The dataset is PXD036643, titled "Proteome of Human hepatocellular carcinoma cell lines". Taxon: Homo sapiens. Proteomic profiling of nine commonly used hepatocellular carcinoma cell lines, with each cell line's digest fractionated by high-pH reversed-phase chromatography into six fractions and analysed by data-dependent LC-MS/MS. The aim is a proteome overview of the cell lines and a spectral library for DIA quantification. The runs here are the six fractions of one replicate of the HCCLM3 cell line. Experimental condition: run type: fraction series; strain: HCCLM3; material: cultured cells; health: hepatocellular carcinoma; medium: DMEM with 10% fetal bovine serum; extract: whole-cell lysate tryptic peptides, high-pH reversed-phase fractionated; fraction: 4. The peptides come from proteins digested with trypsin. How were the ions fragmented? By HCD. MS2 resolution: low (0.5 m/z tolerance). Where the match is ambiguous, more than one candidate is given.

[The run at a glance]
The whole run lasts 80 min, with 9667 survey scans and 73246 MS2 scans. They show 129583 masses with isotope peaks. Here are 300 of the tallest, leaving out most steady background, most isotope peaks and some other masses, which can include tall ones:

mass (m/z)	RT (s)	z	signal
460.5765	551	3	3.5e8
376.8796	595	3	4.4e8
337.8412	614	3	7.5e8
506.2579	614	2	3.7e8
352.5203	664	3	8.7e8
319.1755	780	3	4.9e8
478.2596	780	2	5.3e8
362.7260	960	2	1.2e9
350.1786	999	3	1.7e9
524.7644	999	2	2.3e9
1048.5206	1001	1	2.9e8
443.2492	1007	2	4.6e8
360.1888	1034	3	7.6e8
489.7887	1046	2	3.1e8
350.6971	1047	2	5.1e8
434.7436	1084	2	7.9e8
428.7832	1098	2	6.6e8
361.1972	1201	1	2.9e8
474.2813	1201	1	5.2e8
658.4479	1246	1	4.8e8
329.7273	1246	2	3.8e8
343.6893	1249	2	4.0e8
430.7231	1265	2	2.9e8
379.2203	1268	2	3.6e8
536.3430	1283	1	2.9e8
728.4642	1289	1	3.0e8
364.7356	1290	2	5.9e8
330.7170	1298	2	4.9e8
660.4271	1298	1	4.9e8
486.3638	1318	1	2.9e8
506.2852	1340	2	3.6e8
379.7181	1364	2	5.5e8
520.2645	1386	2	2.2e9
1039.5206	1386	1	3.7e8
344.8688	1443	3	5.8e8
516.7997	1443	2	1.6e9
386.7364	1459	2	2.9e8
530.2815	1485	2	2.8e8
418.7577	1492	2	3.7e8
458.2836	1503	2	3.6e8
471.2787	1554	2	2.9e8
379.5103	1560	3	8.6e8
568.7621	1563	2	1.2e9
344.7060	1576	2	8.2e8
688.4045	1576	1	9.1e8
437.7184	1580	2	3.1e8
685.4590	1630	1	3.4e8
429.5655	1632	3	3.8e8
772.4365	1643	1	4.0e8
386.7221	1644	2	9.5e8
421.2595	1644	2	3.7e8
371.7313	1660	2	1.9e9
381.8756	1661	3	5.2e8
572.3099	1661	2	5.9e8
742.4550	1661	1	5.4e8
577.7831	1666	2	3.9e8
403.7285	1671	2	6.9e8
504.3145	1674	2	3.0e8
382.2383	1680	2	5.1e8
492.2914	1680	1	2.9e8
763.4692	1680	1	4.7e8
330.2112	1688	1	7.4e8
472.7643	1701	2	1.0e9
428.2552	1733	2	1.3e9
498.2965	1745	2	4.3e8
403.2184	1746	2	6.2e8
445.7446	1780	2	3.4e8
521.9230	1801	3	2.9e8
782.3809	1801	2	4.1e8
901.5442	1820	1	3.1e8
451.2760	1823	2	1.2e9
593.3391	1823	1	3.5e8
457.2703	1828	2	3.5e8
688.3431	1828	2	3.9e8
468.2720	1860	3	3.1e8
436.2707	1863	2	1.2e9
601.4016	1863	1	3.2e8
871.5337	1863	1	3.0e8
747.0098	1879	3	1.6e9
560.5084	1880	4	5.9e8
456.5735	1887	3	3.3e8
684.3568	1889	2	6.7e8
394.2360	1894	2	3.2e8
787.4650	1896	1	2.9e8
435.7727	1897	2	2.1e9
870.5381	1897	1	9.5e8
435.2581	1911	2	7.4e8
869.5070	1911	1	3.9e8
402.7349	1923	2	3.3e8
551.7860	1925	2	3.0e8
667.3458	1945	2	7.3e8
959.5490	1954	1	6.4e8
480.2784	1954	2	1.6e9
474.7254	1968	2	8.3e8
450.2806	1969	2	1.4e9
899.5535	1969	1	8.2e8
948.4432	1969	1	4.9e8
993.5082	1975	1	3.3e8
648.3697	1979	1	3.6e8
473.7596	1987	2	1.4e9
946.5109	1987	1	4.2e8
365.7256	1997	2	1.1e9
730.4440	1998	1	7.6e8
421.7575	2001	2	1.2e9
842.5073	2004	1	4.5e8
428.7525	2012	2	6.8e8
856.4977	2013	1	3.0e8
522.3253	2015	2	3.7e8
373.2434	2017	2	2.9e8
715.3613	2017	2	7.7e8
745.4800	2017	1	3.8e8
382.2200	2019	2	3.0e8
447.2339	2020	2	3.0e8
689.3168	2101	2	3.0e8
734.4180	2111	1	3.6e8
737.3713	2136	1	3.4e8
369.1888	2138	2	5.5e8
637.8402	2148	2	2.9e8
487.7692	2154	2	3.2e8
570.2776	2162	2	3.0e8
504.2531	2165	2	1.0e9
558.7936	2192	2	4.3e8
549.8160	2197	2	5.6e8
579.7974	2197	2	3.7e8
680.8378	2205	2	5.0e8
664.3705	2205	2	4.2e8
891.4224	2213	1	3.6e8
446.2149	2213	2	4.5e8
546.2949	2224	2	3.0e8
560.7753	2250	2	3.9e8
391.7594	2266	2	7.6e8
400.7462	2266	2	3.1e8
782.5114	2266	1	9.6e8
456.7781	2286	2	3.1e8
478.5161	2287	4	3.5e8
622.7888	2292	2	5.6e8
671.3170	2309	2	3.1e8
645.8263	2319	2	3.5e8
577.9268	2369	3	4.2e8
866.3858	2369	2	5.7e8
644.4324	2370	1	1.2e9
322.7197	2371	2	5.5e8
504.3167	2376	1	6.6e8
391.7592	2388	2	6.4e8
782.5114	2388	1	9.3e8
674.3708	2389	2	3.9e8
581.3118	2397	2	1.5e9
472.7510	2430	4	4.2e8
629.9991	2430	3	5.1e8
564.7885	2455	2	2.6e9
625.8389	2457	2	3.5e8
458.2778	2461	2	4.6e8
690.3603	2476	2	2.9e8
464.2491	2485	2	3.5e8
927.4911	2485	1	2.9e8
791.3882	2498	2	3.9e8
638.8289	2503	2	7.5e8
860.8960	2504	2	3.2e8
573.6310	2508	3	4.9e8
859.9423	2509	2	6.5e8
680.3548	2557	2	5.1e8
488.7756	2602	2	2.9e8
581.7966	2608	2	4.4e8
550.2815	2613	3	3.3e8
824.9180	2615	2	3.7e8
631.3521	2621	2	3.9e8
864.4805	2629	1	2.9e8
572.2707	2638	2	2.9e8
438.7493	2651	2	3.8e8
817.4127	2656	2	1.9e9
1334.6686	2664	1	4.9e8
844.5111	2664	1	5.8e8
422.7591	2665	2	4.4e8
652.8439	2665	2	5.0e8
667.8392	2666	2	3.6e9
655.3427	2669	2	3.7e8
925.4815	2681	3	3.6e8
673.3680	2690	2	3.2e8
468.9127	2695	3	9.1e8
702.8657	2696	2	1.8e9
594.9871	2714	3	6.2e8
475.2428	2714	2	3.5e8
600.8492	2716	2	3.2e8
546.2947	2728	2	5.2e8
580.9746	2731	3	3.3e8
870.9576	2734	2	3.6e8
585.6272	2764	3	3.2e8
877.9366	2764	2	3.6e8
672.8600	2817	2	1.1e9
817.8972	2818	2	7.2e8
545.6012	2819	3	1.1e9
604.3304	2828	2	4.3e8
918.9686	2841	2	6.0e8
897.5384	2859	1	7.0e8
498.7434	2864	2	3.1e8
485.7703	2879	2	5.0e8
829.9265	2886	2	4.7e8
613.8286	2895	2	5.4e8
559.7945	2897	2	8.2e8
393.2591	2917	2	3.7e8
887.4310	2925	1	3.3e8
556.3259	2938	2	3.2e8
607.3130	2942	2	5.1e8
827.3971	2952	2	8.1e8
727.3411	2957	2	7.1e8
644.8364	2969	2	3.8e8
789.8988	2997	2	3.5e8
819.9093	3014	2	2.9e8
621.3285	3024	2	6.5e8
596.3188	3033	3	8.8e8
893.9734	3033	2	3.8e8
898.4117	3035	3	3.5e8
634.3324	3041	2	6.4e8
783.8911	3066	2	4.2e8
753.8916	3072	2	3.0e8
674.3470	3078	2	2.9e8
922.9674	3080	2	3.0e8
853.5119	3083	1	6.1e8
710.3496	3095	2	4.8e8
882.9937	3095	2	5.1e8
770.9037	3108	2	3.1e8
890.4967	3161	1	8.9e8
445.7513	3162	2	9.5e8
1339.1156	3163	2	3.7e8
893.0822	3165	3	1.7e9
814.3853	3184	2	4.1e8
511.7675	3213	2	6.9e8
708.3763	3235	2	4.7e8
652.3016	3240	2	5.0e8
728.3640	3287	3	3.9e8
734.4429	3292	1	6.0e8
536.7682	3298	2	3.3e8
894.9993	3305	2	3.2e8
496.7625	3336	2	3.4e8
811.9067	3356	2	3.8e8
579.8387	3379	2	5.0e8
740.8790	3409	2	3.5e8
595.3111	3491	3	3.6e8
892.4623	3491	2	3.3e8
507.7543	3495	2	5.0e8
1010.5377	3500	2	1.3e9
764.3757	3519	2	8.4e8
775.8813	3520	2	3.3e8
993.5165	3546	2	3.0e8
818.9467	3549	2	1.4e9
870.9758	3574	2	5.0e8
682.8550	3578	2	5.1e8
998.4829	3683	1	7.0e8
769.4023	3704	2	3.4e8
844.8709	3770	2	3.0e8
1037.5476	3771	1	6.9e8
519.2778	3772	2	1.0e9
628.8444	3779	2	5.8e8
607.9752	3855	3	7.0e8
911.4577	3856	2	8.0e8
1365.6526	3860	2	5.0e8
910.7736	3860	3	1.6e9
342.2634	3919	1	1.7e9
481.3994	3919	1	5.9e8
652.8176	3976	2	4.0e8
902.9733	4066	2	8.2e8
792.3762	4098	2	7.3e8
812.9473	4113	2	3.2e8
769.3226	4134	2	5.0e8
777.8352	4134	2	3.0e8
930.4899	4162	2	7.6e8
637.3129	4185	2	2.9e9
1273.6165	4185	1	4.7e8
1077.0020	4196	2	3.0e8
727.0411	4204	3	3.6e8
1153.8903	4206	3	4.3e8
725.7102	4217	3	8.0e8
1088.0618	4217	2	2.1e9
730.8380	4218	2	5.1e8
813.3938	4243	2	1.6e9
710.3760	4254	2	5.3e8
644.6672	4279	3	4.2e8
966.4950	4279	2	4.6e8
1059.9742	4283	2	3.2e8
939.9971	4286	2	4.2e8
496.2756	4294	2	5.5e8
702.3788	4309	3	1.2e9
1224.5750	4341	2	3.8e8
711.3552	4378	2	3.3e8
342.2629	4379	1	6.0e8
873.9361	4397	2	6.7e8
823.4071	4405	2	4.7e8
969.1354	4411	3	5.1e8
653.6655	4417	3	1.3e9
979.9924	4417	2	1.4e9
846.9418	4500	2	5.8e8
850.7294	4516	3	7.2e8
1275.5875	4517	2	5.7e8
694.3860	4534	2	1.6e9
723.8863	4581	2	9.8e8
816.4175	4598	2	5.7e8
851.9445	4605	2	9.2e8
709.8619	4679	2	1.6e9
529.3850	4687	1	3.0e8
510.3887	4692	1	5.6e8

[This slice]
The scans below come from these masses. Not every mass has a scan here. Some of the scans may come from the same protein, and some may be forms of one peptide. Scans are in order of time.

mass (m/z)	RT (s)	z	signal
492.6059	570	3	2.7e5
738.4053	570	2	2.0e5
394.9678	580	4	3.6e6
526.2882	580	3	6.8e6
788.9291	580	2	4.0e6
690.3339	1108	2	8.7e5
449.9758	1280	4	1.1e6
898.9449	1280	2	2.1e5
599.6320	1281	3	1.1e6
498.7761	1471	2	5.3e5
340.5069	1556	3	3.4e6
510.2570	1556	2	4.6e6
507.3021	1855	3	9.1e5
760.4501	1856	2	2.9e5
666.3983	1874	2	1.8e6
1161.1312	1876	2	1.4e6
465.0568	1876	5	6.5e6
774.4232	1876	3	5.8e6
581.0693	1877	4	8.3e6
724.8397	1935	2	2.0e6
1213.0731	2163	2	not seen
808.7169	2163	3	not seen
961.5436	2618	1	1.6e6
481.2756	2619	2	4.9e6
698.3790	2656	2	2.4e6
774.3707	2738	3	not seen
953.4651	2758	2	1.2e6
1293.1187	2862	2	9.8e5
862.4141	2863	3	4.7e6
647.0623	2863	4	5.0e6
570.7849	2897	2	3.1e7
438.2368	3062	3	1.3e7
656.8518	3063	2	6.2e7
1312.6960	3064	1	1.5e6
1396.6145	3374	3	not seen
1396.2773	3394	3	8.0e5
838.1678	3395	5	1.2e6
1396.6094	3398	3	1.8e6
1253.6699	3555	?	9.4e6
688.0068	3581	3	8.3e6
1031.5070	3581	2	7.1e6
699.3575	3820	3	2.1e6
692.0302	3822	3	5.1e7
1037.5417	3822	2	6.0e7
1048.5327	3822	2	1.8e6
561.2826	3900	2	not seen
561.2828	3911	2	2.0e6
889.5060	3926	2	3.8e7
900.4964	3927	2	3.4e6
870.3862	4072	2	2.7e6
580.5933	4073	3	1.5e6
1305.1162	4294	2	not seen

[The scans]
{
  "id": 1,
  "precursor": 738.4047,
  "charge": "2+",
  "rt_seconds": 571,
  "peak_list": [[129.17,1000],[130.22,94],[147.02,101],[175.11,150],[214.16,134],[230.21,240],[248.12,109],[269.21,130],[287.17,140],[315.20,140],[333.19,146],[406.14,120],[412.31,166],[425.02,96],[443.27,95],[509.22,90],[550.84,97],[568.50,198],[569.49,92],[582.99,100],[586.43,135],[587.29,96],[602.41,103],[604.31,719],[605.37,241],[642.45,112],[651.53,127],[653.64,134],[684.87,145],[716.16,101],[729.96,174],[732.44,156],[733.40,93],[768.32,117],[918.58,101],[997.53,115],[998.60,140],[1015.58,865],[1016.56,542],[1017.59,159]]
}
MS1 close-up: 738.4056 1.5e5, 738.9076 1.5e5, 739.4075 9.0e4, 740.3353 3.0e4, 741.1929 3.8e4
Peak annotations:
248.12	y2 +TK
406.14	y4 +SA
604.31	y6 +PT
732.44	y7 +K
918.58	y9 +SV
1015.58	y10 +P
651.53	y13(2+) +GTK
175.11	b2 +SS
333.19	b4 +GT
129.17	y1-18
230.21	y2-18
997.53	y10-18
998.60	y10-17
214.16	b3-18
315.20	b4-18
443.27	b5-18
147.02	y1 or a2
605.37	y6+i
733.40	y7+i
1016.56	y10+i
Peptide: SSGTKPSVKPTSATK (confidence 99%)

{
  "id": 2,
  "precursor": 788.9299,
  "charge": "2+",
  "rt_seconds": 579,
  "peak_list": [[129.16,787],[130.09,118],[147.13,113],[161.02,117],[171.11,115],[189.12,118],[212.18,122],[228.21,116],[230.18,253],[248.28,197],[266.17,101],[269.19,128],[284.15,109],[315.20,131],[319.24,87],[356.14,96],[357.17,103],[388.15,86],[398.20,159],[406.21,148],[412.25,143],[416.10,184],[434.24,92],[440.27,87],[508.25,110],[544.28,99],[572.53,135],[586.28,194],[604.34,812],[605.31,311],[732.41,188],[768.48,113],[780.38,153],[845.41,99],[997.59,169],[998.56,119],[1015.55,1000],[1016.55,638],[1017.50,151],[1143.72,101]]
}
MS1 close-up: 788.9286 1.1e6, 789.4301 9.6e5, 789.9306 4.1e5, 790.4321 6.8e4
Against scan 1, this peptide measures about 101.05 Da heavier. Recurring here: that scan's y2, y4, y6, y7 and y10. Moved by the same mass: that scan's b4 to 434.24 (b5 here).
Peak annotations:
147.13	y1 +K
248.28	y2 +T
319.24	y3 +A
406.21	y4 +S
604.34	y6 +PT
732.41	y7 +K
1015.55	y10 +PSV
508.25	y10(2+)
1143.72	y11 +K
572.53	y11(2+)
189.12	b2 +TS
434.24	b5 +SGT
845.41	b9
129.16	y1-18
230.18	y2-18
388.15	y4-18
997.59	y10-18
171.11	b2-18
315.20	b4-18
544.28	b6-18
161.02	a2
416.10	b5-18 or y8(2+)
586.28	y6-18 or b12(2+)
605.31	y6+i
1016.55	y10+i
Peptide: TSSGTKPSVKPTSATK (confidence 99%)

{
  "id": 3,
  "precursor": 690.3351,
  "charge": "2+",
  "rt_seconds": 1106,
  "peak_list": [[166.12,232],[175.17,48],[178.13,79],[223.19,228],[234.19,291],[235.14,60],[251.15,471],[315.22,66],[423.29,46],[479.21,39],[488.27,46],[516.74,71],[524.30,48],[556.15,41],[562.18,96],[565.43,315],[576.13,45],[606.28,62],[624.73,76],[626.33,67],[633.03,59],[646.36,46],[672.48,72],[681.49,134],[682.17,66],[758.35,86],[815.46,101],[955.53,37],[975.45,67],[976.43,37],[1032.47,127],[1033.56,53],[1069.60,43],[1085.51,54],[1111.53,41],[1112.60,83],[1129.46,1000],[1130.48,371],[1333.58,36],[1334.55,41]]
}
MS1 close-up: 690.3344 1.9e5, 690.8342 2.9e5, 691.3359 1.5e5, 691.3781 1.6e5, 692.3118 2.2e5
Peak annotations:
175.17	y1 +R
423.29	y3 +TF
524.30	y4 +T
758.35	y6 +PH
815.46	y7 +G
975.45	y8 +C[Carbamidomethyl]
488.27	y8(2+)
1032.47	y9 +G
516.74	y9(2+)
1129.46	y10 +P
565.43	y10(2+)
251.15	b2 +LH
1111.53	y10-18
1112.60	y10-17
234.19	b2-17
223.19	a2
681.49	precursor-18(2+)
976.43	y8+i
1033.56	y9+i
1130.48	y10+i
Peptide: LHPGC[Carbamidomethyl]GPHTTFR (confidence 99%)

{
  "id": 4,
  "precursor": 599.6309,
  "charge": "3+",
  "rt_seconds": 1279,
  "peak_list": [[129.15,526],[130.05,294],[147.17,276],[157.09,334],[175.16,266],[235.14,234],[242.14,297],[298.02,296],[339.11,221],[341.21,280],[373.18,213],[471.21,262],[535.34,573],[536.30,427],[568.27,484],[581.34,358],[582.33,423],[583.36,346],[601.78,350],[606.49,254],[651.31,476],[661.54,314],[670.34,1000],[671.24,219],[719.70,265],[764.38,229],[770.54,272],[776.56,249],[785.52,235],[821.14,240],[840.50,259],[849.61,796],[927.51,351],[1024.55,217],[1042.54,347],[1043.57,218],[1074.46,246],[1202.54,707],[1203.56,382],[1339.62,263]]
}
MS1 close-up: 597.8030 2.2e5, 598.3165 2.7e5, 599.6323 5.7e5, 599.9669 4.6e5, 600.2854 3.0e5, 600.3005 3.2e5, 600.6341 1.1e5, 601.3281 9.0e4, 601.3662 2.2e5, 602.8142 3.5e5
Peak annotations:
147.17	y1 +K
651.31	y5
764.38	y6 +L
927.51	y7 +Y
1042.54	y8 +D
1202.54	y9 +C[Carbamidomethyl]
601.78	y9(2+)
1339.62	y10 +H
670.34	y10(2+)
719.70	y11(2+) +V
770.54	y12(2+) +T
821.14	y13(2+) +T
849.61	y14(2+) +G
157.09	b2 +VG
298.02	b6(2+)
1024.55	y8-18
840.50	y14-18(2+)
341.21	b4-18
129.15	a2 or y1-18
1043.57	y8+i
1203.56	y9+i
Peptide: VGTTVHC[Carbamidomethyl]DYLNRPHK (confidence 99%)

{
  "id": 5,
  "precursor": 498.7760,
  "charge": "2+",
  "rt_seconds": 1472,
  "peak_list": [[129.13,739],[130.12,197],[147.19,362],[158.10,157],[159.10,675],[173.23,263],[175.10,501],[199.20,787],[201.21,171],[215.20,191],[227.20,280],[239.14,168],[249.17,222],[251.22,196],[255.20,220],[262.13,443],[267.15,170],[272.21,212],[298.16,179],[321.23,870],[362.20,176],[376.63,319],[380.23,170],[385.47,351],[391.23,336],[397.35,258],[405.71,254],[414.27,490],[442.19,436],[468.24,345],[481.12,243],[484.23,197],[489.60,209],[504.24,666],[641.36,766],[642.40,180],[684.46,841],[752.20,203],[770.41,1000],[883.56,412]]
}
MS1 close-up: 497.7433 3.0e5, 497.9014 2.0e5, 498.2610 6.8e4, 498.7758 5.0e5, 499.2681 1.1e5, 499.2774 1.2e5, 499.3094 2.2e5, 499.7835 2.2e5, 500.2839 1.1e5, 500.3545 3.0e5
Peak annotations:
175.10	y1 +R
262.13	y2 +S
391.23	y3 +E
504.24	y4 +L
641.36	y5 +H
321.23	y5(2+)
770.41	y6 +E
883.56	y7 +L
442.19	y7(2+)
227.20	b2 +IL
158.10	y1-17
199.20	a2
489.60	precursor-18(2+)
642.40	y5+i
Peptide: ILEHLESR (confidence 99%)

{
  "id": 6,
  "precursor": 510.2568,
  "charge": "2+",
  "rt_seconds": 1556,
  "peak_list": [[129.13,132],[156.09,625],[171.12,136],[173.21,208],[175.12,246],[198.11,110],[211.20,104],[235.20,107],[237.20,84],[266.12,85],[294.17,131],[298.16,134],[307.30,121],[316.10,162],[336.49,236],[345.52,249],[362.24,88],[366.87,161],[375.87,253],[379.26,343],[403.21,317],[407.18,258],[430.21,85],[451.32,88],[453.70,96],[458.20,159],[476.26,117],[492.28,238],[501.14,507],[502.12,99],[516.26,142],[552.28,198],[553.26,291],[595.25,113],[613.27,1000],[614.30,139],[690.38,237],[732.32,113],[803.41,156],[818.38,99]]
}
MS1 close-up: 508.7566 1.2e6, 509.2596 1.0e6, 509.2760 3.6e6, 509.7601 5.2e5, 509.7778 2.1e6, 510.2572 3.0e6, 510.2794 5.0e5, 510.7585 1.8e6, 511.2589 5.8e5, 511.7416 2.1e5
Peak annotations:
156.09	y1 +H
316.10	y2 +C[Carbamidomethyl]
403.21	y3 +S
516.26	y4 +L
613.27	y5 +P
307.30	y5(2+)
375.87	y6(2+) +H
453.70	y8(2+) +GV
171.12	b2 +LG
407.18	b4 +VH
595.25	y5-18
732.32	y6-18
379.26	a4
476.26	a5
298.16	y2-18 or y5-18(2+)
501.14	precursor-18(2+)
614.30	y5+i
Peptide: LGVHPLSC[Carbamidomethyl]H (confidence 99%)

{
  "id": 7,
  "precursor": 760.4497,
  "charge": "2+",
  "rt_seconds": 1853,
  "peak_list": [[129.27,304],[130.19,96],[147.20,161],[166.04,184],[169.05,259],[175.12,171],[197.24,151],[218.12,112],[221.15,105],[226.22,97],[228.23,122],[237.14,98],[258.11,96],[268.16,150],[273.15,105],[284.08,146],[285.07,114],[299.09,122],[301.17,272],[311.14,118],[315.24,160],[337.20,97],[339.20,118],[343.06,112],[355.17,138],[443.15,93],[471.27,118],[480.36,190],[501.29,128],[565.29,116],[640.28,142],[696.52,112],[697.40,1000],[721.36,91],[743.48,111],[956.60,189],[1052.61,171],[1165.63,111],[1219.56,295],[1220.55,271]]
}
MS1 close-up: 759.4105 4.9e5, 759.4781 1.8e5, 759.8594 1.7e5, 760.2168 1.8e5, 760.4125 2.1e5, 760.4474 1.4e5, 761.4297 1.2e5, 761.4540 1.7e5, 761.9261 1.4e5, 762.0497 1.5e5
Peak annotations:
175.12	y1 +R
480.36	y4 +PAH
721.36	y6 +LK
1052.61	y9 +SDE
1165.63	y10 +L
696.52	y12(2+) +LI
355.17	b3 +KLI
337.20	b3-18
Peptide: KLILSDELKPAHR (confidence 90%)

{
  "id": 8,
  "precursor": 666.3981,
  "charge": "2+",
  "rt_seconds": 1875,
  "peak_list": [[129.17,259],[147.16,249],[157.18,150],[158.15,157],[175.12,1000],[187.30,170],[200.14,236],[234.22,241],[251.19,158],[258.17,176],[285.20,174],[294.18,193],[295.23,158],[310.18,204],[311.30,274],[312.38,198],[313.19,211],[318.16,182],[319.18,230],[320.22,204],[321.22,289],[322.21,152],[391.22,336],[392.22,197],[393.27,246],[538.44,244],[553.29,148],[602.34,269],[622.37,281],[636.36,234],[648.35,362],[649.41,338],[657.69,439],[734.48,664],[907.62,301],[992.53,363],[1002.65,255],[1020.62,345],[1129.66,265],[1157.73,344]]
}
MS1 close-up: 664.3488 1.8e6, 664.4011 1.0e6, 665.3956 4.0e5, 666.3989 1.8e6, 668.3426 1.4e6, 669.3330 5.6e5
Peak annotations:
175.12	y1 +R
538.44	y4 +LIH
734.48	y6 +PV
602.34	y10(2+)
129.17	b2 +AG
200.14	b3 +A
313.19	b4 +L
907.62	b9
1020.62	b10 +I
1157.73	b11 +H
157.18	y1-18
158.15	y1-17
294.18	y2-18
285.20	a4
1002.65	b10-18 or y8-17
657.69	precursor-18(2+)
Peptide: AGALERPVLIHR (confidence 99%)

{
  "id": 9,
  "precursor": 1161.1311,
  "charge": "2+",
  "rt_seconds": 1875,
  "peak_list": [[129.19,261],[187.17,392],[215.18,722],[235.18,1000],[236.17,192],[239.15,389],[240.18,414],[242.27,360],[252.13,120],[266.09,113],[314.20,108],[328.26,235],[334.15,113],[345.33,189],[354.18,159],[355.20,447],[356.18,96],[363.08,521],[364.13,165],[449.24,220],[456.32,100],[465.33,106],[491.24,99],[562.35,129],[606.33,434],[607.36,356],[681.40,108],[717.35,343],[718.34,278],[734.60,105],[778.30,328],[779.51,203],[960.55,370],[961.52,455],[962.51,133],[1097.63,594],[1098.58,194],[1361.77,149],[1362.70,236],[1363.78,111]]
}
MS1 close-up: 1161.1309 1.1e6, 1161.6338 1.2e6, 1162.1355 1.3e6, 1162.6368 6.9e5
Peak annotations:
606.33	y5
734.60	y6 +K
960.55	y8 +PE
215.18	b2 +TL
328.26	b3 +L
456.32	b4 +Q
681.40	b6 +KP
1361.77	b12
129.19	y1-18
354.18	y3-18
355.20	y3-17
491.24	y4-18
187.17	a2
356.18	y3-17+i
Peptide: TLLQKPHVDITDPEKPHQPK (confidence 90%)

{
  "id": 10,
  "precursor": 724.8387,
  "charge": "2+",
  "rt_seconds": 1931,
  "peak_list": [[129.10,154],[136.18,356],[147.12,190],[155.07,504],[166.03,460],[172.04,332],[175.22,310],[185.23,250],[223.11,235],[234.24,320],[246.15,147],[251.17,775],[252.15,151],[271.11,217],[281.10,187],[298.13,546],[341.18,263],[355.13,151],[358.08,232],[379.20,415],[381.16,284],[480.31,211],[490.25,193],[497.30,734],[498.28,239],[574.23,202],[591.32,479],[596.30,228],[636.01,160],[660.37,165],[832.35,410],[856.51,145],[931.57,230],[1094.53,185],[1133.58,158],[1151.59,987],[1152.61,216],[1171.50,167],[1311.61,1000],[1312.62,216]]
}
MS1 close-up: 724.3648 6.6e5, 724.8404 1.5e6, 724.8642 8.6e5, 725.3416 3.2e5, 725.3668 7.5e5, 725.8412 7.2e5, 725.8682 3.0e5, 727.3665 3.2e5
Peak annotations:
175.22	y1 +R
591.32	y5
832.35	y7 +LQ
931.57	y8 +V
1094.53	y9 +Y
1151.59	y10 +G
1311.61	y11 +C[Carbamidomethyl]
298.13	b2 +HC[Carbamidomethyl]
355.13	b3 +G
574.23	y5-17
1133.58	y10-18
281.10	b2-17
490.25	a4
136.18	Imm-Y
1152.61	y10+i
1312.62	y11+i
Peptide: HC[Carbamidomethyl]GYVLQPSTMR (confidence 99%)

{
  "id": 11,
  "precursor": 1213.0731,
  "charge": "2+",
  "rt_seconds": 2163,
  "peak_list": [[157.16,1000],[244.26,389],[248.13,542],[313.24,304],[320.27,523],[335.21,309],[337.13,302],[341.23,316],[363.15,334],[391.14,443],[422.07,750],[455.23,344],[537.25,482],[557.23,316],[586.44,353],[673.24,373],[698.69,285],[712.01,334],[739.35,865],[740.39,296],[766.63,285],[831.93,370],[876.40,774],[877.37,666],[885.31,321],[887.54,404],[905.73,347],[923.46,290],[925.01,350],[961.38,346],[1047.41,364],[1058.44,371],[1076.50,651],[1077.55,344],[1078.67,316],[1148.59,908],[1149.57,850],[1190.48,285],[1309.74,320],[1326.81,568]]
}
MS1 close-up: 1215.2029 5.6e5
Peak annotations:
248.13	y2 +TK
335.21	y3 +S
537.25	y5 +DS
739.35	y7 +SD
876.40	y8 +H
1076.50	y10 +SL
1326.81	y12 +HL
961.38	b10
557.23	b6-18
157.16	a2
740.39	y7+i
1077.55	y10+i
Peptide: AIFDGASTPTHHLSLHSDDSSTK via the M+1 peak (confidence 99%)

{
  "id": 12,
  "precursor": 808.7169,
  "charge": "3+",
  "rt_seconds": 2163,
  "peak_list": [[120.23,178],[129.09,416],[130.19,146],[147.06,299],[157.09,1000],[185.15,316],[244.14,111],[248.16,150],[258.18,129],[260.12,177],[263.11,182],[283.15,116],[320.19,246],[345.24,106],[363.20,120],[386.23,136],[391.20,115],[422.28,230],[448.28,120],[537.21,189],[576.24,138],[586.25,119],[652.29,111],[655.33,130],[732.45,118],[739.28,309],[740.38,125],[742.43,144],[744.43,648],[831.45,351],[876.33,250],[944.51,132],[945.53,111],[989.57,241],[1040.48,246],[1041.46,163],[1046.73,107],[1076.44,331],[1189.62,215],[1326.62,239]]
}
Peak annotations:
147.06	y1 +K
248.16	y2 +T
422.28	y4 +SS
537.21	y5 +D
652.29	y6 +D
739.28	y7 +S
876.33	y8 +H
1076.44	y10 +SL
1189.62	y11 +L
1326.62	y12 +H
732.45	y13(2+) +H
831.45	y15(2+) +PT
185.15	b2 +AI
944.51	b18(2+)
129.09	y1-18
586.25	y11-18(2+)
157.09	a2
989.57	y19(2+) or y9
120.23	Imm-F
740.38	y7+i
Peptide: AIFDGASTPTHHLSLHSDDSSTK (confidence 99%)

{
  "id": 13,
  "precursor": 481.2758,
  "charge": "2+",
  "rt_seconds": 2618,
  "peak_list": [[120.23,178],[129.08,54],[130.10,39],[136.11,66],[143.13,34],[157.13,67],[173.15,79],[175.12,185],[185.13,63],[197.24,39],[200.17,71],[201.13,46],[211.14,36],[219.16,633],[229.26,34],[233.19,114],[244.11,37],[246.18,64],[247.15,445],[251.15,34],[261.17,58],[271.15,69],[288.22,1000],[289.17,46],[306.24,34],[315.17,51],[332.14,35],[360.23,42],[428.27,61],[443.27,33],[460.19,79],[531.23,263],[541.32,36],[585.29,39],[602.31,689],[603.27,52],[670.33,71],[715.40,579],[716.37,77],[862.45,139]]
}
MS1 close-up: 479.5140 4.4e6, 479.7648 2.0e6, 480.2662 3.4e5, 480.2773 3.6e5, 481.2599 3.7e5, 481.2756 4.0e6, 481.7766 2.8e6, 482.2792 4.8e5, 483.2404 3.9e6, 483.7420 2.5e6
Peak annotations:
175.12	y1 +R
288.22	y2 +I
460.19	y4 +GD
531.23	y5 +A
602.31	y6 +A
715.40	y7 +I
862.45	y8 +F
247.15	b2 +VF
360.23	b3 +I
157.13	y1-18
271.15	y2-17
443.27	y4-17
585.29	y6-17
229.26	b2-18
541.32	b6-18
219.16	a2
332.14	a3
120.23	Imm-F
603.27	y6+i
716.37	y7+i
Peptide: VFIAAGDIR (confidence 99%)

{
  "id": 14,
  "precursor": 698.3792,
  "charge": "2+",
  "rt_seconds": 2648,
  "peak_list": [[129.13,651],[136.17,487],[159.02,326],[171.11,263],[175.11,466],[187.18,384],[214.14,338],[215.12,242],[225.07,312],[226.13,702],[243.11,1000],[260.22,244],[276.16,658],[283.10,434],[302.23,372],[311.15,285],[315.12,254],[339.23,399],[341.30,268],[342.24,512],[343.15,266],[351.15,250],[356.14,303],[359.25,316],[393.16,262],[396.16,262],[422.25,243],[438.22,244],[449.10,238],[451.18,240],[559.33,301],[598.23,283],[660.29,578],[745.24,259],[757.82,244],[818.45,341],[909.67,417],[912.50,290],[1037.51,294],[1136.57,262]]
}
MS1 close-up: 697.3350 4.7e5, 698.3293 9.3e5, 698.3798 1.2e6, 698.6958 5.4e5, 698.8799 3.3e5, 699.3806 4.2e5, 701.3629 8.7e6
Peak annotations:
745.24	b7
129.13	y1-18
559.33	a5
260.22	y2 or b2
341.30	b3-18 or y3-18
342.24	b3-17 or y3-17
359.25	y3 or b3
1037.51	y9 or b9
1136.57	y10 or b10
136.17	Imm-Y
Peptide: KMVVESAYEVIK (confidence 50%)

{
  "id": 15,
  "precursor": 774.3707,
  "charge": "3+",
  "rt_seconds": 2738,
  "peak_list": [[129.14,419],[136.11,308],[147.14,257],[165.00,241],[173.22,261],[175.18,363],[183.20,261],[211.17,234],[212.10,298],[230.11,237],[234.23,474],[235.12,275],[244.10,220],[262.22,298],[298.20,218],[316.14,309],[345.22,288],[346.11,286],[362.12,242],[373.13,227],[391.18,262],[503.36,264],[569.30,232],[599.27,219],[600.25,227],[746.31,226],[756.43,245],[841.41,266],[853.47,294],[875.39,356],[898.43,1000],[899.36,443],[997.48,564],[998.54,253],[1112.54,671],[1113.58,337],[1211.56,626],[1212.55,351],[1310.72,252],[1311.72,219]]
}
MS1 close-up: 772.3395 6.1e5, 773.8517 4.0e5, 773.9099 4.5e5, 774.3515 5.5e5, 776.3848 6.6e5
Peak annotations:
175.18	y1 +R
262.22	y2 +S
569.30	y5 +GHL
841.41	y8 +SGQ
898.43	y9 +G
997.48	y10 +V
1112.54	y11 +D
1211.56	y12 +V
1310.72	y13 +V
316.14	b3 +LSD
391.18	b7(2+)
244.10	y2-18
183.20	b2-18
298.20	b3-18
899.36	y9+i
998.54	y10+i
1113.58	y11+i
1212.55	y12+i
1311.72	y13+i
Peptide: LSDFTGC[Carbamidomethyl]TQVVDVGSGQGHLSR via the M+1 peak (confidence 90%)

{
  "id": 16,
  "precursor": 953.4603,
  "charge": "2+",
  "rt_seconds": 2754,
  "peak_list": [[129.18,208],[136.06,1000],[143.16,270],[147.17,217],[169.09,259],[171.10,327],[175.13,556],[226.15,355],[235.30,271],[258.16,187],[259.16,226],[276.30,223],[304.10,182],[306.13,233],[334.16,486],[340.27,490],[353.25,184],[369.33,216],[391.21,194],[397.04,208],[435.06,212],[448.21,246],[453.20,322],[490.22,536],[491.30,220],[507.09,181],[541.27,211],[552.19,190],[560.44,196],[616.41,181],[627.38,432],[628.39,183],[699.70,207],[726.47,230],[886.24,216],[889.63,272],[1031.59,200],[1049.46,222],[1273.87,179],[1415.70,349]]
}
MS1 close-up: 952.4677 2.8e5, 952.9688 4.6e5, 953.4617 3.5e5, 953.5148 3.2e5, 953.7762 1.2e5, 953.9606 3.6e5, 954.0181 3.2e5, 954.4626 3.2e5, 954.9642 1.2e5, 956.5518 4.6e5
Peak annotations:
147.17	y1 +K
276.30	y2 +E
391.21	y3 +D
490.22	y4 +V
627.38	y5 +H
726.47	y6 +V
886.24	y7 +C[Carbamidomethyl]
1049.46	y8 +Y
171.10	b2 +AV
334.16	b3 +Y
129.18	y1-18
258.16	y2-18
259.16	y2-17
1031.59	y8-18
143.16	a2
306.13	a3
136.06	Imm-Y
491.30	y4+i
628.39	y5+i
Peptide: AVYAPQNIYC[Carbamidomethyl]VHVDEK (confidence 99%)

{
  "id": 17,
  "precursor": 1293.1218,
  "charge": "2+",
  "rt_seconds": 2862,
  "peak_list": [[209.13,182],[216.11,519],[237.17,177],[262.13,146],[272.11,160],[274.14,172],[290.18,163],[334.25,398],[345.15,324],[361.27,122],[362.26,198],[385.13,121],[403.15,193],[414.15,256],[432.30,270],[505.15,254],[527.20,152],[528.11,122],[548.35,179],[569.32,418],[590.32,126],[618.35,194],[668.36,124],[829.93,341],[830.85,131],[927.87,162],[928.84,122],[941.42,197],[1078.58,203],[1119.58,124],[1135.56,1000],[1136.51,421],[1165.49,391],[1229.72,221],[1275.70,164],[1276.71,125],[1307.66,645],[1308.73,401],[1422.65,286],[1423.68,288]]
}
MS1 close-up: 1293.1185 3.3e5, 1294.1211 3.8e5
Peak annotations:
262.13	y2 +SR
361.27	y3 +V
432.30	y4 +A
569.32	y5 +H
668.36	y6 +V
941.42	y8 +C[Carbamidomethyl]L
1078.58	y9 +H
1135.56	y10 +G
1307.66	y12 +GD
1422.65	y13 +D
829.93	y15(2+) +HV
927.87	y17(2+) +PV
216.11	b2 +SQ
345.15	b3 +E
505.15	b4 +C[Carbamidomethyl]
618.35	b5 +L
590.32	a5
1136.51	y10+i
1308.73	y12+i
1423.68	y13+i
Peptide: SQEC[Carbamidomethyl]LIPVHVDGDGHC[Carbamidomethyl]LVHAVSR (confidence 99%)

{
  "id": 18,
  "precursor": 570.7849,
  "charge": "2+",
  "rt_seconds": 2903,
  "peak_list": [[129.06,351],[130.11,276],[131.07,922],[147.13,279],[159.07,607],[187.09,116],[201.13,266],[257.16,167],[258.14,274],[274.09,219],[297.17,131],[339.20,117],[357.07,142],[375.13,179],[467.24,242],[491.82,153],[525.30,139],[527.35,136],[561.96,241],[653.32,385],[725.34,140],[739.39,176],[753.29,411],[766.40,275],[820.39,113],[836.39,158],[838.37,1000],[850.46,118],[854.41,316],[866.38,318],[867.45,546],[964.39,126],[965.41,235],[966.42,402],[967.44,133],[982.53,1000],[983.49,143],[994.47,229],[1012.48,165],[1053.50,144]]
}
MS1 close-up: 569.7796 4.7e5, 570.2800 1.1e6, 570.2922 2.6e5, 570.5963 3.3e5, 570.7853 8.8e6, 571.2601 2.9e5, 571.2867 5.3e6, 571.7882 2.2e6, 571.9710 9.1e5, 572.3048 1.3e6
Peak annotations: -
Peptide: unassigned

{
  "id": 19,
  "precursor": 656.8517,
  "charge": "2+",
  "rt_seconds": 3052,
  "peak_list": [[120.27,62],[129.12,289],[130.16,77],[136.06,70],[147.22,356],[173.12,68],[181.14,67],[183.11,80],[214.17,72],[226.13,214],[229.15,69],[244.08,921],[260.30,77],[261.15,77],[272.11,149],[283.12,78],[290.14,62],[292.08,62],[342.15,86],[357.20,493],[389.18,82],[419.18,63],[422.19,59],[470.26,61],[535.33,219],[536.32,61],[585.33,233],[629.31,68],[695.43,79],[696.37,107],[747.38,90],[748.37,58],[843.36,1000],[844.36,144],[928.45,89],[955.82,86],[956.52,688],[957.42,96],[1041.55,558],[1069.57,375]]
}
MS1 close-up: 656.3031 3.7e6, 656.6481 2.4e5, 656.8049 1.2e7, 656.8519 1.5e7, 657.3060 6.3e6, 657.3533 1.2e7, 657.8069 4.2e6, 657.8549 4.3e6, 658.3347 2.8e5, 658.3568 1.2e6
Peak annotations:
147.22	y1 +K
244.08	y2 +P
357.20	y3 +I
470.26	y4 +L
585.33	y5 +D
214.17	b2 +GR
629.31	b5 +DWN
843.36	b7 +VD
422.19	b7(2+)
956.52	b8 +L
1069.57	b9 +I
535.33	b9(2+)
129.12	y1-18
226.13	y2-18
928.45	a8
1041.55	a9
844.36	b7+i
957.42	b8+i
Peptide: GRDWNVDLIPK (confidence 99%)

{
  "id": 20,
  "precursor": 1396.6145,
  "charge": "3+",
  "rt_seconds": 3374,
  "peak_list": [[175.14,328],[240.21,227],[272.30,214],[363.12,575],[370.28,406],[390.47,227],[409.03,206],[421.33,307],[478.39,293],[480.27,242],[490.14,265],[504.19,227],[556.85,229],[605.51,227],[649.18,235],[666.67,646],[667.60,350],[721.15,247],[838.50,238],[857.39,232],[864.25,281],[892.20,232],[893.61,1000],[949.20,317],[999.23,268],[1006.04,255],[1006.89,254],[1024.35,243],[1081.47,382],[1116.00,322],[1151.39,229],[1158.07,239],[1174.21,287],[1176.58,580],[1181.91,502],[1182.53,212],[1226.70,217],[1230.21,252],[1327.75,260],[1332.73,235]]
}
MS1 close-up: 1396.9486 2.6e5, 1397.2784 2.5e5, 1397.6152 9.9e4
Peak annotations:
175.14	y1 +R
363.12	y3 +ST
478.39	y4 +D
1176.58	y11
1332.73	y12 +R
893.61	y17(2+)
1116.00	y21(2+)
838.50	b7
1024.35	b8 +W
1230.21	y23-18(2+)
272.30	a2
1181.91	y22(2+) or y31(3+)
Peptide: LWEQSGHWEHYQEDMFAVQPPGSDRPPSSQSDDSTR via the M+1 peak (confidence 90%)

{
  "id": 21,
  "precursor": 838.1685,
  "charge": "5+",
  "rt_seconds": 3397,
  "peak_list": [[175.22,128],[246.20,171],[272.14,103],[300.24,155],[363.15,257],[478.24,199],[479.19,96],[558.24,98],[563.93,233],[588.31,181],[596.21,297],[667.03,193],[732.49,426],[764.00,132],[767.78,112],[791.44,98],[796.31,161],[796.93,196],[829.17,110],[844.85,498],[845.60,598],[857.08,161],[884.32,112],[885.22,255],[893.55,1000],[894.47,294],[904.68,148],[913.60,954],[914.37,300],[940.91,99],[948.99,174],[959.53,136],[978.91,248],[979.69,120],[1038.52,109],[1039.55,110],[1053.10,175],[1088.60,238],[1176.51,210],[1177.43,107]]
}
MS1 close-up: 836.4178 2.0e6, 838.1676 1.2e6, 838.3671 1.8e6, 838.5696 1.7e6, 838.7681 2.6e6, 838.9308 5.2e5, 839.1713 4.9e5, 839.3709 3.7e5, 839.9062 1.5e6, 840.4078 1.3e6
Peak annotations:
175.22	y1 +R
363.15	y3 +ST
478.24	y4 +D
1176.51	y11
667.03	y12(2+) +R
767.78	y14(2+) +SD
796.31	y15(2+) +G
844.85	y16(2+) +P
893.55	y17(2+) +P
300.24	b2 +LW
913.60	b14(2+)
978.91	b15(2+) +M
885.22	b22(3+)
272.14	a2
791.44	b12(2+) or y7-17
1177.43	y11+i
Peptide: LWEQSGHWEHYQEDMFAVQPPGSDRPPSSQSDDSTR (confidence 90%)

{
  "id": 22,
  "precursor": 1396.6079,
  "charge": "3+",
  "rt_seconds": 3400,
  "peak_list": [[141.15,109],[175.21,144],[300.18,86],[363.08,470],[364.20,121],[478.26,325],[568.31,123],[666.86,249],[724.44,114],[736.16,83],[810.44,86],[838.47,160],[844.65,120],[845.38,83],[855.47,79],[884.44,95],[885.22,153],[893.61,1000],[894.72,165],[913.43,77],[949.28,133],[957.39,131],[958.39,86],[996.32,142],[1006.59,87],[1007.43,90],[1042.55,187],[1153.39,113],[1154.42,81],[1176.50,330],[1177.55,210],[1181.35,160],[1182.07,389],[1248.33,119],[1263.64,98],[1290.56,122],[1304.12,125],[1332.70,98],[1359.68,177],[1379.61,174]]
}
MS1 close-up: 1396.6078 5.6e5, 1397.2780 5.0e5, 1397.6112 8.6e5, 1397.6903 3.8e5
Peak annotations:
175.21	y1 +R
363.08	y3 +ST
478.26	y4 +D
1176.50	y11
1332.70	y12 +R
666.86	y12(2+)
724.44	y13(2+) +D
893.61	y17(2+)
957.39	y18(2+) +Q
1042.55	y20(2+) +AV
300.18	b2 +LW
838.47	b7
1153.39	b9 +WE
1290.56	b10 +H
913.43	b14(2+)
885.22	b22(3+)
810.44	a7
1007.43	b8-17 or y19(2+)
364.20	y3+i
1154.42	b9+i
1177.55	y11+i
Peptide: LWEQSGHWEHYQEDMFAVQPPGSDRPPSSQSDDSTR via the M+1 peak (confidence 85%)

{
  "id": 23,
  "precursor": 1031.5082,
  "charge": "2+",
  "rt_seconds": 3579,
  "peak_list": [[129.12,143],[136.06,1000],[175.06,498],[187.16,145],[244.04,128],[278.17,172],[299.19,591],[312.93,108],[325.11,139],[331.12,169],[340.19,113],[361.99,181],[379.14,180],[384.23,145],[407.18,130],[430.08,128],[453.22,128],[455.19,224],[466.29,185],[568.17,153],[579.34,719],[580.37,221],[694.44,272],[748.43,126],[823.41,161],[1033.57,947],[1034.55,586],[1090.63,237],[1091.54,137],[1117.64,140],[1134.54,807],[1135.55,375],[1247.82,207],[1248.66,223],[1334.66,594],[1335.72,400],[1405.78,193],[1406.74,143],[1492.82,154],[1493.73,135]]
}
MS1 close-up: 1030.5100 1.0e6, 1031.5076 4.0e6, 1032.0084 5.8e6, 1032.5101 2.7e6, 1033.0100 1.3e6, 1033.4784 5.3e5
Peak annotations:
175.06	y1 +R
466.29	y3 +YK
579.34	y4 +L
694.44	y5 +D
823.41	y6 +E
1033.57	y8 +PL
1134.54	y9 +T
1247.82	y10 +I
1334.66	y11 +S
1405.78	y12 +A
1492.82	y13 +S
384.23	b3 +YYG
1117.64	y9-17
299.19	a2
580.37	y4+i
1034.55	y8+i
1135.55	y9+i
1335.72	y11+i
1406.74	y12+i
1493.73	y13+i
Peptide: YYGGESASITPLEDLYKR (confidence 99%)

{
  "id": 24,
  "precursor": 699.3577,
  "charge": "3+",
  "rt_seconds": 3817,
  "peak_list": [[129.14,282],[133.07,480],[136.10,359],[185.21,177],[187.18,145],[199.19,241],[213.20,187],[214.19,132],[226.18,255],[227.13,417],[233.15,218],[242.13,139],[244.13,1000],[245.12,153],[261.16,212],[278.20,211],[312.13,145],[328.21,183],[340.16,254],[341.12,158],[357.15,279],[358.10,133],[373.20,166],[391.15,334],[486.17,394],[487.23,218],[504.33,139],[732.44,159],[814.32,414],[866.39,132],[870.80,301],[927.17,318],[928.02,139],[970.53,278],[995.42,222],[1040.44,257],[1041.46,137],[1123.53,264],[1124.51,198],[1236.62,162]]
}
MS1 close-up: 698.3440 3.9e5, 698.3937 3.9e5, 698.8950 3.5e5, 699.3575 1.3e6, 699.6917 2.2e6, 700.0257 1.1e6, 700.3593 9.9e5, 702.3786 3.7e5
Peak annotations:
261.16	y2 +NK
486.17	y4 +PQ
866.39	y7 +E[Cation:Na]QT
995.42	y8 +E
1123.53	y9 +K
1236.62	y10 +L
732.44	y12(2+) +NL
814.32	y13(2+) +Y
870.80	y14(2+) +I
927.17	y15(2+) +L
357.15	b3 +DQL
129.14	y1-18
340.16	b3-17
136.10	Imm-Y
1124.51	y9+i
Peptide: DQLIYNLLKEEQTPQNK plus a sodium ion in place of a proton (+21.982 Da), site not determined (confidence 90%)

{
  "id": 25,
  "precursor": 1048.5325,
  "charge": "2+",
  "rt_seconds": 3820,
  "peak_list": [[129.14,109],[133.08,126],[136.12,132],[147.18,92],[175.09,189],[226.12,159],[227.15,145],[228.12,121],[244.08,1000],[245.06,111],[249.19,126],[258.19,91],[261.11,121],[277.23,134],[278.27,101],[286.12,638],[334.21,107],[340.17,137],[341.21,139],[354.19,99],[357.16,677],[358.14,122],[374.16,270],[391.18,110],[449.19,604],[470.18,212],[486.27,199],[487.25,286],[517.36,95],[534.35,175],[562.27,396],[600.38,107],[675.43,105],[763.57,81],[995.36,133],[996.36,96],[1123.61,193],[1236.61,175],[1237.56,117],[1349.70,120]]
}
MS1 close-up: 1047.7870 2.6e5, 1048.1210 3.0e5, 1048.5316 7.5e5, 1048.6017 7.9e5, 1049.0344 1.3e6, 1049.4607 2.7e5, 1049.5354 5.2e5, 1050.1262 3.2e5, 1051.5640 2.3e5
The same neutral mass as scan 24, at another charge and at about the same time. Recurring here: that scan's b3, y2, y4, y8, y9 and y10.
Peak annotations:
147.18	y1 +K
261.11	y2 +N
486.27	y4 +PQ
995.36	y8
1123.61	y9 +K
562.27	y9(2+)
1236.61	y10 +L
1349.70	y11 +L
675.43	y11(2+)
244.08	b2 +DQ
357.16	b3 +L
470.18	b4 +I
129.14	y1-18
226.12	b2-18
340.17	b3-17
136.12	Imm-Y
358.14	b3+i
996.36	y8+i
1237.56	y10+i
Peptide: DQLIYNLLKEEQTPQNK plus a sodium ion in place of a proton (+21.982 Da), site not determined (confidence 90%)

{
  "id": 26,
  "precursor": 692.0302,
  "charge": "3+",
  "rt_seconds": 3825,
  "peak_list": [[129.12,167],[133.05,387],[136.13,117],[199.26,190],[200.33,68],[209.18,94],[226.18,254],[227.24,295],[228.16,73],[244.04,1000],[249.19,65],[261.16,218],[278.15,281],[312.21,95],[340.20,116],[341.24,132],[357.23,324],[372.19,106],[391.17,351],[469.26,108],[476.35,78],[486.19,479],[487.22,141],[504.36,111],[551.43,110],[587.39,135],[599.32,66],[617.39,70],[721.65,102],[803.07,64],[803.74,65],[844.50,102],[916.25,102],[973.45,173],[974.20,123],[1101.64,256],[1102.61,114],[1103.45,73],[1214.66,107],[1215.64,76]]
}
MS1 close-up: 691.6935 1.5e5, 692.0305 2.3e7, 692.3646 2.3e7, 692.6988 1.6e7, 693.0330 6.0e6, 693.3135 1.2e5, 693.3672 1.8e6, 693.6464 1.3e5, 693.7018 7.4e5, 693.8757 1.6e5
Against scan 25, this peptide measures about 21.98 Da lighter. Shared peaks include that scan's b2, b3, y2 and y4. Shifted by that mass: scan 25's y10 to 1214.66.
Peak annotations:
261.16	y2 +NK
486.19	y4 +PQ
587.39	y5 +T
844.50	y7 +EQ
1214.66	y10 +LKE
721.65	y12(2+) +NL
803.07	y13(2+) +Y
916.25	y15(2+) +LI
244.04	b2 +DQ
357.23	b3 +L
129.12	y1-18
372.19	y3-17
469.26	y4-17
226.18	b2-18
340.20	b3-17
551.43	y9(2+) or b9(2+)
973.45	y8 or b8
1101.64	b9 or y9
136.13	Imm-Y
1215.64	y10+i
Peptide: DQLIYNLLKEEQTPQNK (confidence 99%)

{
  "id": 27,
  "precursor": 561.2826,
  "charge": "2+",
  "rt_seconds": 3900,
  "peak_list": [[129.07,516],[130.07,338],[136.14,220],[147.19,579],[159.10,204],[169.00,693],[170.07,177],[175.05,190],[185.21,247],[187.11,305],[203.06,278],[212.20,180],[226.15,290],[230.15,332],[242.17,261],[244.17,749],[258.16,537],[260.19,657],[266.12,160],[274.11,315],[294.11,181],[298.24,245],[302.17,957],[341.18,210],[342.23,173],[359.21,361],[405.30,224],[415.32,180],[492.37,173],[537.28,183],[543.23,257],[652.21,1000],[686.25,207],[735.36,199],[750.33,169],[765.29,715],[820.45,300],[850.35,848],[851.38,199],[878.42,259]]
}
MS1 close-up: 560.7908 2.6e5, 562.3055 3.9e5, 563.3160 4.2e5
Peak annotations: -
Peptide: unknown

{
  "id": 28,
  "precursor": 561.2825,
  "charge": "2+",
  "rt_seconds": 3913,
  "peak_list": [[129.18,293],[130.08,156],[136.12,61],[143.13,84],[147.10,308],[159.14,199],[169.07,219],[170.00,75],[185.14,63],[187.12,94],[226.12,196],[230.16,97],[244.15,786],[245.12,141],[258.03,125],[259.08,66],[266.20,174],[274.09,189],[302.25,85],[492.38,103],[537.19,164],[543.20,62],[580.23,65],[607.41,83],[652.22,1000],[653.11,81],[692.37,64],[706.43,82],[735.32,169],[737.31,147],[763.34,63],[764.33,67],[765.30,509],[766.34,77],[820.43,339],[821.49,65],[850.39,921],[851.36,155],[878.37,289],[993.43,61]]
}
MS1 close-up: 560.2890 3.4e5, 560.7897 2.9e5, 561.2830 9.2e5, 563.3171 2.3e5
Relative to scan 19, this peptide measures about 191.14 Da lighter. The peaks in common include that scan's y1 and y2. Moved by the same mass: scan 19's b7 to 652.22 (b5 here), b8 to 765.30 (b6 here), b9 to 878.37 (b7 here).
Peak annotations:
147.10	y1 +K
244.15	y2 +P
607.41	y5 +D[Cation:Na]LI
706.43	y6 +V
820.43	y7 +N
302.25	b2 +DW
652.22	b5 +NVD[Cation:Na]
765.30	b6 +L
878.37	b7 +I
129.18	y1-18
226.12	y2-18
274.09	a2
737.31	a6
850.39	a7
159.14	Imm-W
653.11	b5+i
766.34	b6+i
821.49	y7+i
Peptide: DWNVDLIPK with a sodium ion in place of a proton (+21.982 Da) (unlocalised) (confidence 90%)

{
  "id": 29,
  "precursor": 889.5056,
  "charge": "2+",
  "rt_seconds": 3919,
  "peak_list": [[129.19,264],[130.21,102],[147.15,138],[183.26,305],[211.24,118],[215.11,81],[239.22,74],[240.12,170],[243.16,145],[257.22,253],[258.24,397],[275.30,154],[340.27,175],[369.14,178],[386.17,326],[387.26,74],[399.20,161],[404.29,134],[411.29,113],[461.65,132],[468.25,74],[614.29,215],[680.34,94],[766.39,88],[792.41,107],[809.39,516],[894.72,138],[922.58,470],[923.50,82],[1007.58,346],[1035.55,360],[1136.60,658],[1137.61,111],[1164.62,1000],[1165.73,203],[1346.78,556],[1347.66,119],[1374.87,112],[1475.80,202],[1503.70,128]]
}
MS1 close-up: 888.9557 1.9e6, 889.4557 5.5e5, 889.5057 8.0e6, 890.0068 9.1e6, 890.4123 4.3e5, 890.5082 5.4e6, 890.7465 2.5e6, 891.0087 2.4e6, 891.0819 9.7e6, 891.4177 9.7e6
Peak annotations:
147.15	y1 +K
275.30	y2 +Q
404.29	y3 +E
614.29	y5 +PI
243.16	b2 +EI
399.20	b3 +R
680.34	b6 +PAL
809.39	b7 +E
922.58	b8 +L
1035.55	b9 +L
1164.62	b10 +E
1374.87	b12 +PI
1503.70	b13 +E
129.19	y1-18
257.22	y2-18
258.24	y2-17
386.17	y3-18
792.41	b7-17
215.11	a2
468.25	a4
1475.80	a13
923.50	b8+i
1165.73	b10+i
Peptide: EIRPALELLEPIEQK (confidence 98%)

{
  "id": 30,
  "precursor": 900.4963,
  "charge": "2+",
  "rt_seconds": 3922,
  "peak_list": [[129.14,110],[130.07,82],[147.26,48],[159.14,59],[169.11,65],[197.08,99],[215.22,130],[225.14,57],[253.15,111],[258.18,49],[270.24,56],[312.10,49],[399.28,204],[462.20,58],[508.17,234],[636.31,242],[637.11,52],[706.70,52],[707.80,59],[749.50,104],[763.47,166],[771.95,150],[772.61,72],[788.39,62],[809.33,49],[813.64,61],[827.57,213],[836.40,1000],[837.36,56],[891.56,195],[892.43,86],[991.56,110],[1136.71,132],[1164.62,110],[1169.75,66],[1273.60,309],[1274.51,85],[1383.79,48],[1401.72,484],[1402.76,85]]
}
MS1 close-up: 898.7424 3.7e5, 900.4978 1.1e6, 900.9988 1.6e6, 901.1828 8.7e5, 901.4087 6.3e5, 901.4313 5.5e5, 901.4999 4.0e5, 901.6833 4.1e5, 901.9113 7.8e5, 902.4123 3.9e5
Against scan 29, the neutral mass is about 21.98 Da heavier. Recurring here: scan 29's b3, b7, b10 and y1. Shifted by that mass: that scan's y5 to 636.31.
Peak annotations:
147.26	y1 +K
636.31	y5
991.56	y8 +LLE
1401.72	y12
836.40	y14(2+) +IR
399.28	b3 +EIR
809.33	b7
1164.62	b10 +LLE
763.47	b13(2+) +PIE[Cation:Na]
129.14	y1-18
258.18	y2-17
1383.79	y12-18
225.14	b2-18
215.22	a2
1136.71	a10
891.56	precursor-18(2+)
637.11	y5+i
1402.76	y12+i
Peptide: EIRPALELLEPIEQK with a sodium ion in place of a proton (+21.982 Da) (unlocalised) (confidence 90%)

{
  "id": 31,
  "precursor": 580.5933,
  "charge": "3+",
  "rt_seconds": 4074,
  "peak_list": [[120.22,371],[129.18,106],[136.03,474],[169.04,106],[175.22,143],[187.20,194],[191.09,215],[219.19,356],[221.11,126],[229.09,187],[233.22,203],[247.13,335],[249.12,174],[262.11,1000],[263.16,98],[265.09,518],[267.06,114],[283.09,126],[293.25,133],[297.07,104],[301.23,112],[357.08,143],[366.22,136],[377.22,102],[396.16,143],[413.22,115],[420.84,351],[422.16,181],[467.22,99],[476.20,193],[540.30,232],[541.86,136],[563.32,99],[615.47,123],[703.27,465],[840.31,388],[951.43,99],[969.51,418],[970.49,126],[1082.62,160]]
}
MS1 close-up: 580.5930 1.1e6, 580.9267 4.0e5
Peak annotations:
175.22	y1 +R
262.11	y2 +S
377.22	y3 +D
540.30	y4 +Y
703.27	y5 +Y
840.31	y6 +H
420.84	y6(2+)
969.51	y7 +E
1082.62	y8 +I
541.86	y8(2+)
615.47	y9(2+) +F
293.25	b2 +EY
951.43	y7-18
422.16	b3-18
265.09	a2
120.22	Imm-F
136.03	Imm-Y
970.49	y7+i
Peptide: EYFAFIEHYYDSR (confidence 99%)

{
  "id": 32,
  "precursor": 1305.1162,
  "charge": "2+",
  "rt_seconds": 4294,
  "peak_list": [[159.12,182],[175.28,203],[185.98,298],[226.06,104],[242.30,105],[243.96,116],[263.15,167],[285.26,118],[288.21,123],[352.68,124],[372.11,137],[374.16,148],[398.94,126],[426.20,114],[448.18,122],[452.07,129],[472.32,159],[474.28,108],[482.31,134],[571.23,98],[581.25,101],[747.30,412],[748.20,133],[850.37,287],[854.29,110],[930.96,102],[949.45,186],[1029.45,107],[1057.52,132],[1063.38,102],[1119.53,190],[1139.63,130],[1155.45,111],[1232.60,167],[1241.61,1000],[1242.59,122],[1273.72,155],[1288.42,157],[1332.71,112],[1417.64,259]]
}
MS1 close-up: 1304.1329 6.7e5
Peak annotations:
175.28	y1 +R
288.21	y2 +I
850.37	y7
949.45	y8 +V
1119.53	y10 +GL
1232.60	y11 +L
1417.64	y13 +GQ
185.98	b2 +GQ
285.26	b3 +V
448.18	y3 or b4
159.12	Imm-W
Peptide: GQVYAWGLDSDGQLGLVGSEEC[Carbamidomethyl]IR (confidence 90%)

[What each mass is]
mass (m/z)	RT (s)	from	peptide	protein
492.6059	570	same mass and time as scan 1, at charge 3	SSGTKPSVKPTSATK	ZNF638
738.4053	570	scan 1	SSGTKPSVKPTSATK	ZNF638
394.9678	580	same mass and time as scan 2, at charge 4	TSSGTKPSVKPTSATK	ZNF638
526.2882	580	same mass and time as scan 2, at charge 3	TSSGTKPSVKPTSATK	ZNF638
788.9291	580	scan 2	TSSGTKPSVKPTSATK	ZNF638
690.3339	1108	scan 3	LHPGC[Carbamidomethyl]GPHTTFR	USP19
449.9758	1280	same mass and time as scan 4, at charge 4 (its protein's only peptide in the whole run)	VGTTVHC[Carbamidomethyl]DYLNRPHK	TAF1 (rests on one peptide)
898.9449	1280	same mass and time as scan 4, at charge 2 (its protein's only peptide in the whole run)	VGTTVHC[Carbamidomethyl]DYLNRPHK	TAF1 (rests on one peptide)
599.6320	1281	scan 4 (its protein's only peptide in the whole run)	VGTTVHC[Carbamidomethyl]DYLNRPHK	TAF1 (rests on one peptide)
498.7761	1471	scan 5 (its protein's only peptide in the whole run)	ILEHLESR	DPH1 (rests on one peptide)
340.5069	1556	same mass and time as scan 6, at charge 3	LGVHPLSC[Carbamidomethyl]H	LDHA
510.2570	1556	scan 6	LGVHPLSC[Carbamidomethyl]H	LDHA
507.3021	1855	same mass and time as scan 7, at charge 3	KLILSDELKPAHR	PI4KB
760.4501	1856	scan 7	KLILSDELKPAHR	PI4KB
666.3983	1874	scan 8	AGALERPVLIHR	TARS2
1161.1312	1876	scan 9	TLLQKPHVDITDPEKPHQPK	NDUFV3
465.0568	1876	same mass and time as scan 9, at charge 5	TLLQKPHVDITDPEKPHQPK	NDUFV3
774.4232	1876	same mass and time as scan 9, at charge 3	TLLQKPHVDITDPEKPHQPK	NDUFV3
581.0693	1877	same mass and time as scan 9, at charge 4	TLLQKPHVDITDPEKPHQPK	NDUFV3
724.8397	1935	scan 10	HC[Carbamidomethyl]GYVLQPSTMR	PLCG1
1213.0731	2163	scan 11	AIFDGASTPTHHLSLHSDDSSTK via the M+1 peak	CCM2
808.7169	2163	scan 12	AIFDGASTPTHHLSLHSDDSSTK	CCM2
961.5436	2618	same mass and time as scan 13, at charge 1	VFIAAGDIR	PI4KB
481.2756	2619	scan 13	VFIAAGDIR	PI4KB
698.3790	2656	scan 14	KMVVESAYEVIK (uncertain)	LDHB, if the peptide is right
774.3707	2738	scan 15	LSDFTGC[Carbamidomethyl]TQVVDVGSGQGHLSR via the M+1 peak	METTL25B
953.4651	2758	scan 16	AVYAPQNIYC[Carbamidomethyl]VHVDEK	GCNT3
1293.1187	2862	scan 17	SQEC[Carbamidomethyl]LIPVHVDGDGHC[Carbamidomethyl]LVHAVSR	VCPIP1
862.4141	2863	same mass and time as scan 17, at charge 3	SQEC[Carbamidomethyl]LIPVHVDGDGHC[Carbamidomethyl]LVHAVSR	VCPIP1
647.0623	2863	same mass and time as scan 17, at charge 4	SQEC[Carbamidomethyl]LIPVHVDGDGHC[Carbamidomethyl]LVHAVSR	VCPIP1
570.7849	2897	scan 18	no label	-
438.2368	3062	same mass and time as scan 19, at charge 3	GRDWNVDLIPK	GDI2 (or a close relative)
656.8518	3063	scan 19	GRDWNVDLIPK	GDI2 (or a close relative)
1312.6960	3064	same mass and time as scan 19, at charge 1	GRDWNVDLIPK	GDI2 (or a close relative)
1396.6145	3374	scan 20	LWEQSGHWEHYQEDMFAVQPPGSDRPPSSQSDDSTR via the M+1 peak	TARS2
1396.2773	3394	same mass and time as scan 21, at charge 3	LWEQSGHWEHYQEDMFAVQPPGSDRPPSSQSDDSTR	TARS2
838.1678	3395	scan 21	LWEQSGHWEHYQEDMFAVQPPGSDRPPSSQSDDSTR	TARS2
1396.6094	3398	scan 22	LWEQSGHWEHYQEDMFAVQPPGSDRPPSSQSDDSTR via the M+1 peak	TARS2
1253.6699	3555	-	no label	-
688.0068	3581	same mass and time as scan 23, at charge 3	YYGGESASITPLEDLYKR	GDI2
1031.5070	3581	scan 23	YYGGESASITPLEDLYKR	GDI2
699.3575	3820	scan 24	DQLIYNLLKEEQTPQNK, carrying a sodium ion in place of a proton (+21.982 Da) at an undetermined site	LDHA
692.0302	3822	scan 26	DQLIYNLLKEEQTPQNK	LDHA
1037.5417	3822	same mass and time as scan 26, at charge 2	DQLIYNLLKEEQTPQNK	LDHA
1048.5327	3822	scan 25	DQLIYNLLKEEQTPQNK + a sodium ion in place of a proton (+21.982 Da) (site open)	LDHA
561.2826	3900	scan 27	no label	-
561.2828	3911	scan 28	DWNVDLIPK and a sodium ion in place of a proton (+21.982 Da), position not fixed by the fragments	GDI2 (or a close relative)
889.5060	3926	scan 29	EIRPALELLEPIEQK	GDI2
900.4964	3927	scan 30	EIRPALELLEPIEQK with a sodium ion in place of a proton (+21.982 Da) (unlocalised)	GDI2
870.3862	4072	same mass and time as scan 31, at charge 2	EYFAFIEHYYDSR	TBC1D22A
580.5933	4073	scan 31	EYFAFIEHYYDSR	TBC1D22A
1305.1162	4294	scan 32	GQVYAWGLDSDGQLGLVGSEEC[Carbamidomethyl]IR	HERC4

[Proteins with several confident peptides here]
- Scans 1 and 2: 2 peptides of Zinc finger protein 638 (ZNF638, Q14966). These scans cover residues 612-627 of its 1978 residues.
- Scans 6, 24, 25 and 26: 2 peptides of L-lactate dehydrogenase A chain (LDHA, P00338). These scans cover residues 6-22 and 178-186 of its 332 residues.
- Scans 7 and 13: 2 peptides of Phosphatidylinositol 4-kinase beta (PI4KB, Q9UBF8). These scans cover residues 238-250 and 499-507 of its 816 residues.
- Scans 8, 20, 21 and 22: 2 peptides of Threonine--tRNA ligase, mitochondrial (TARS2, Q9BW92). These scans cover residues 361-396 and 575-586 of its 718 residues.
- Scans 19, 23, 28, 29 and 30: 4 peptides of Rab GDP dissociation inhibitor beta (GDI2, P50395). These scans cover residues 38-55, 69-79 and 365-379 of its 445 residues. 2 of the peptides could also come from a close relative.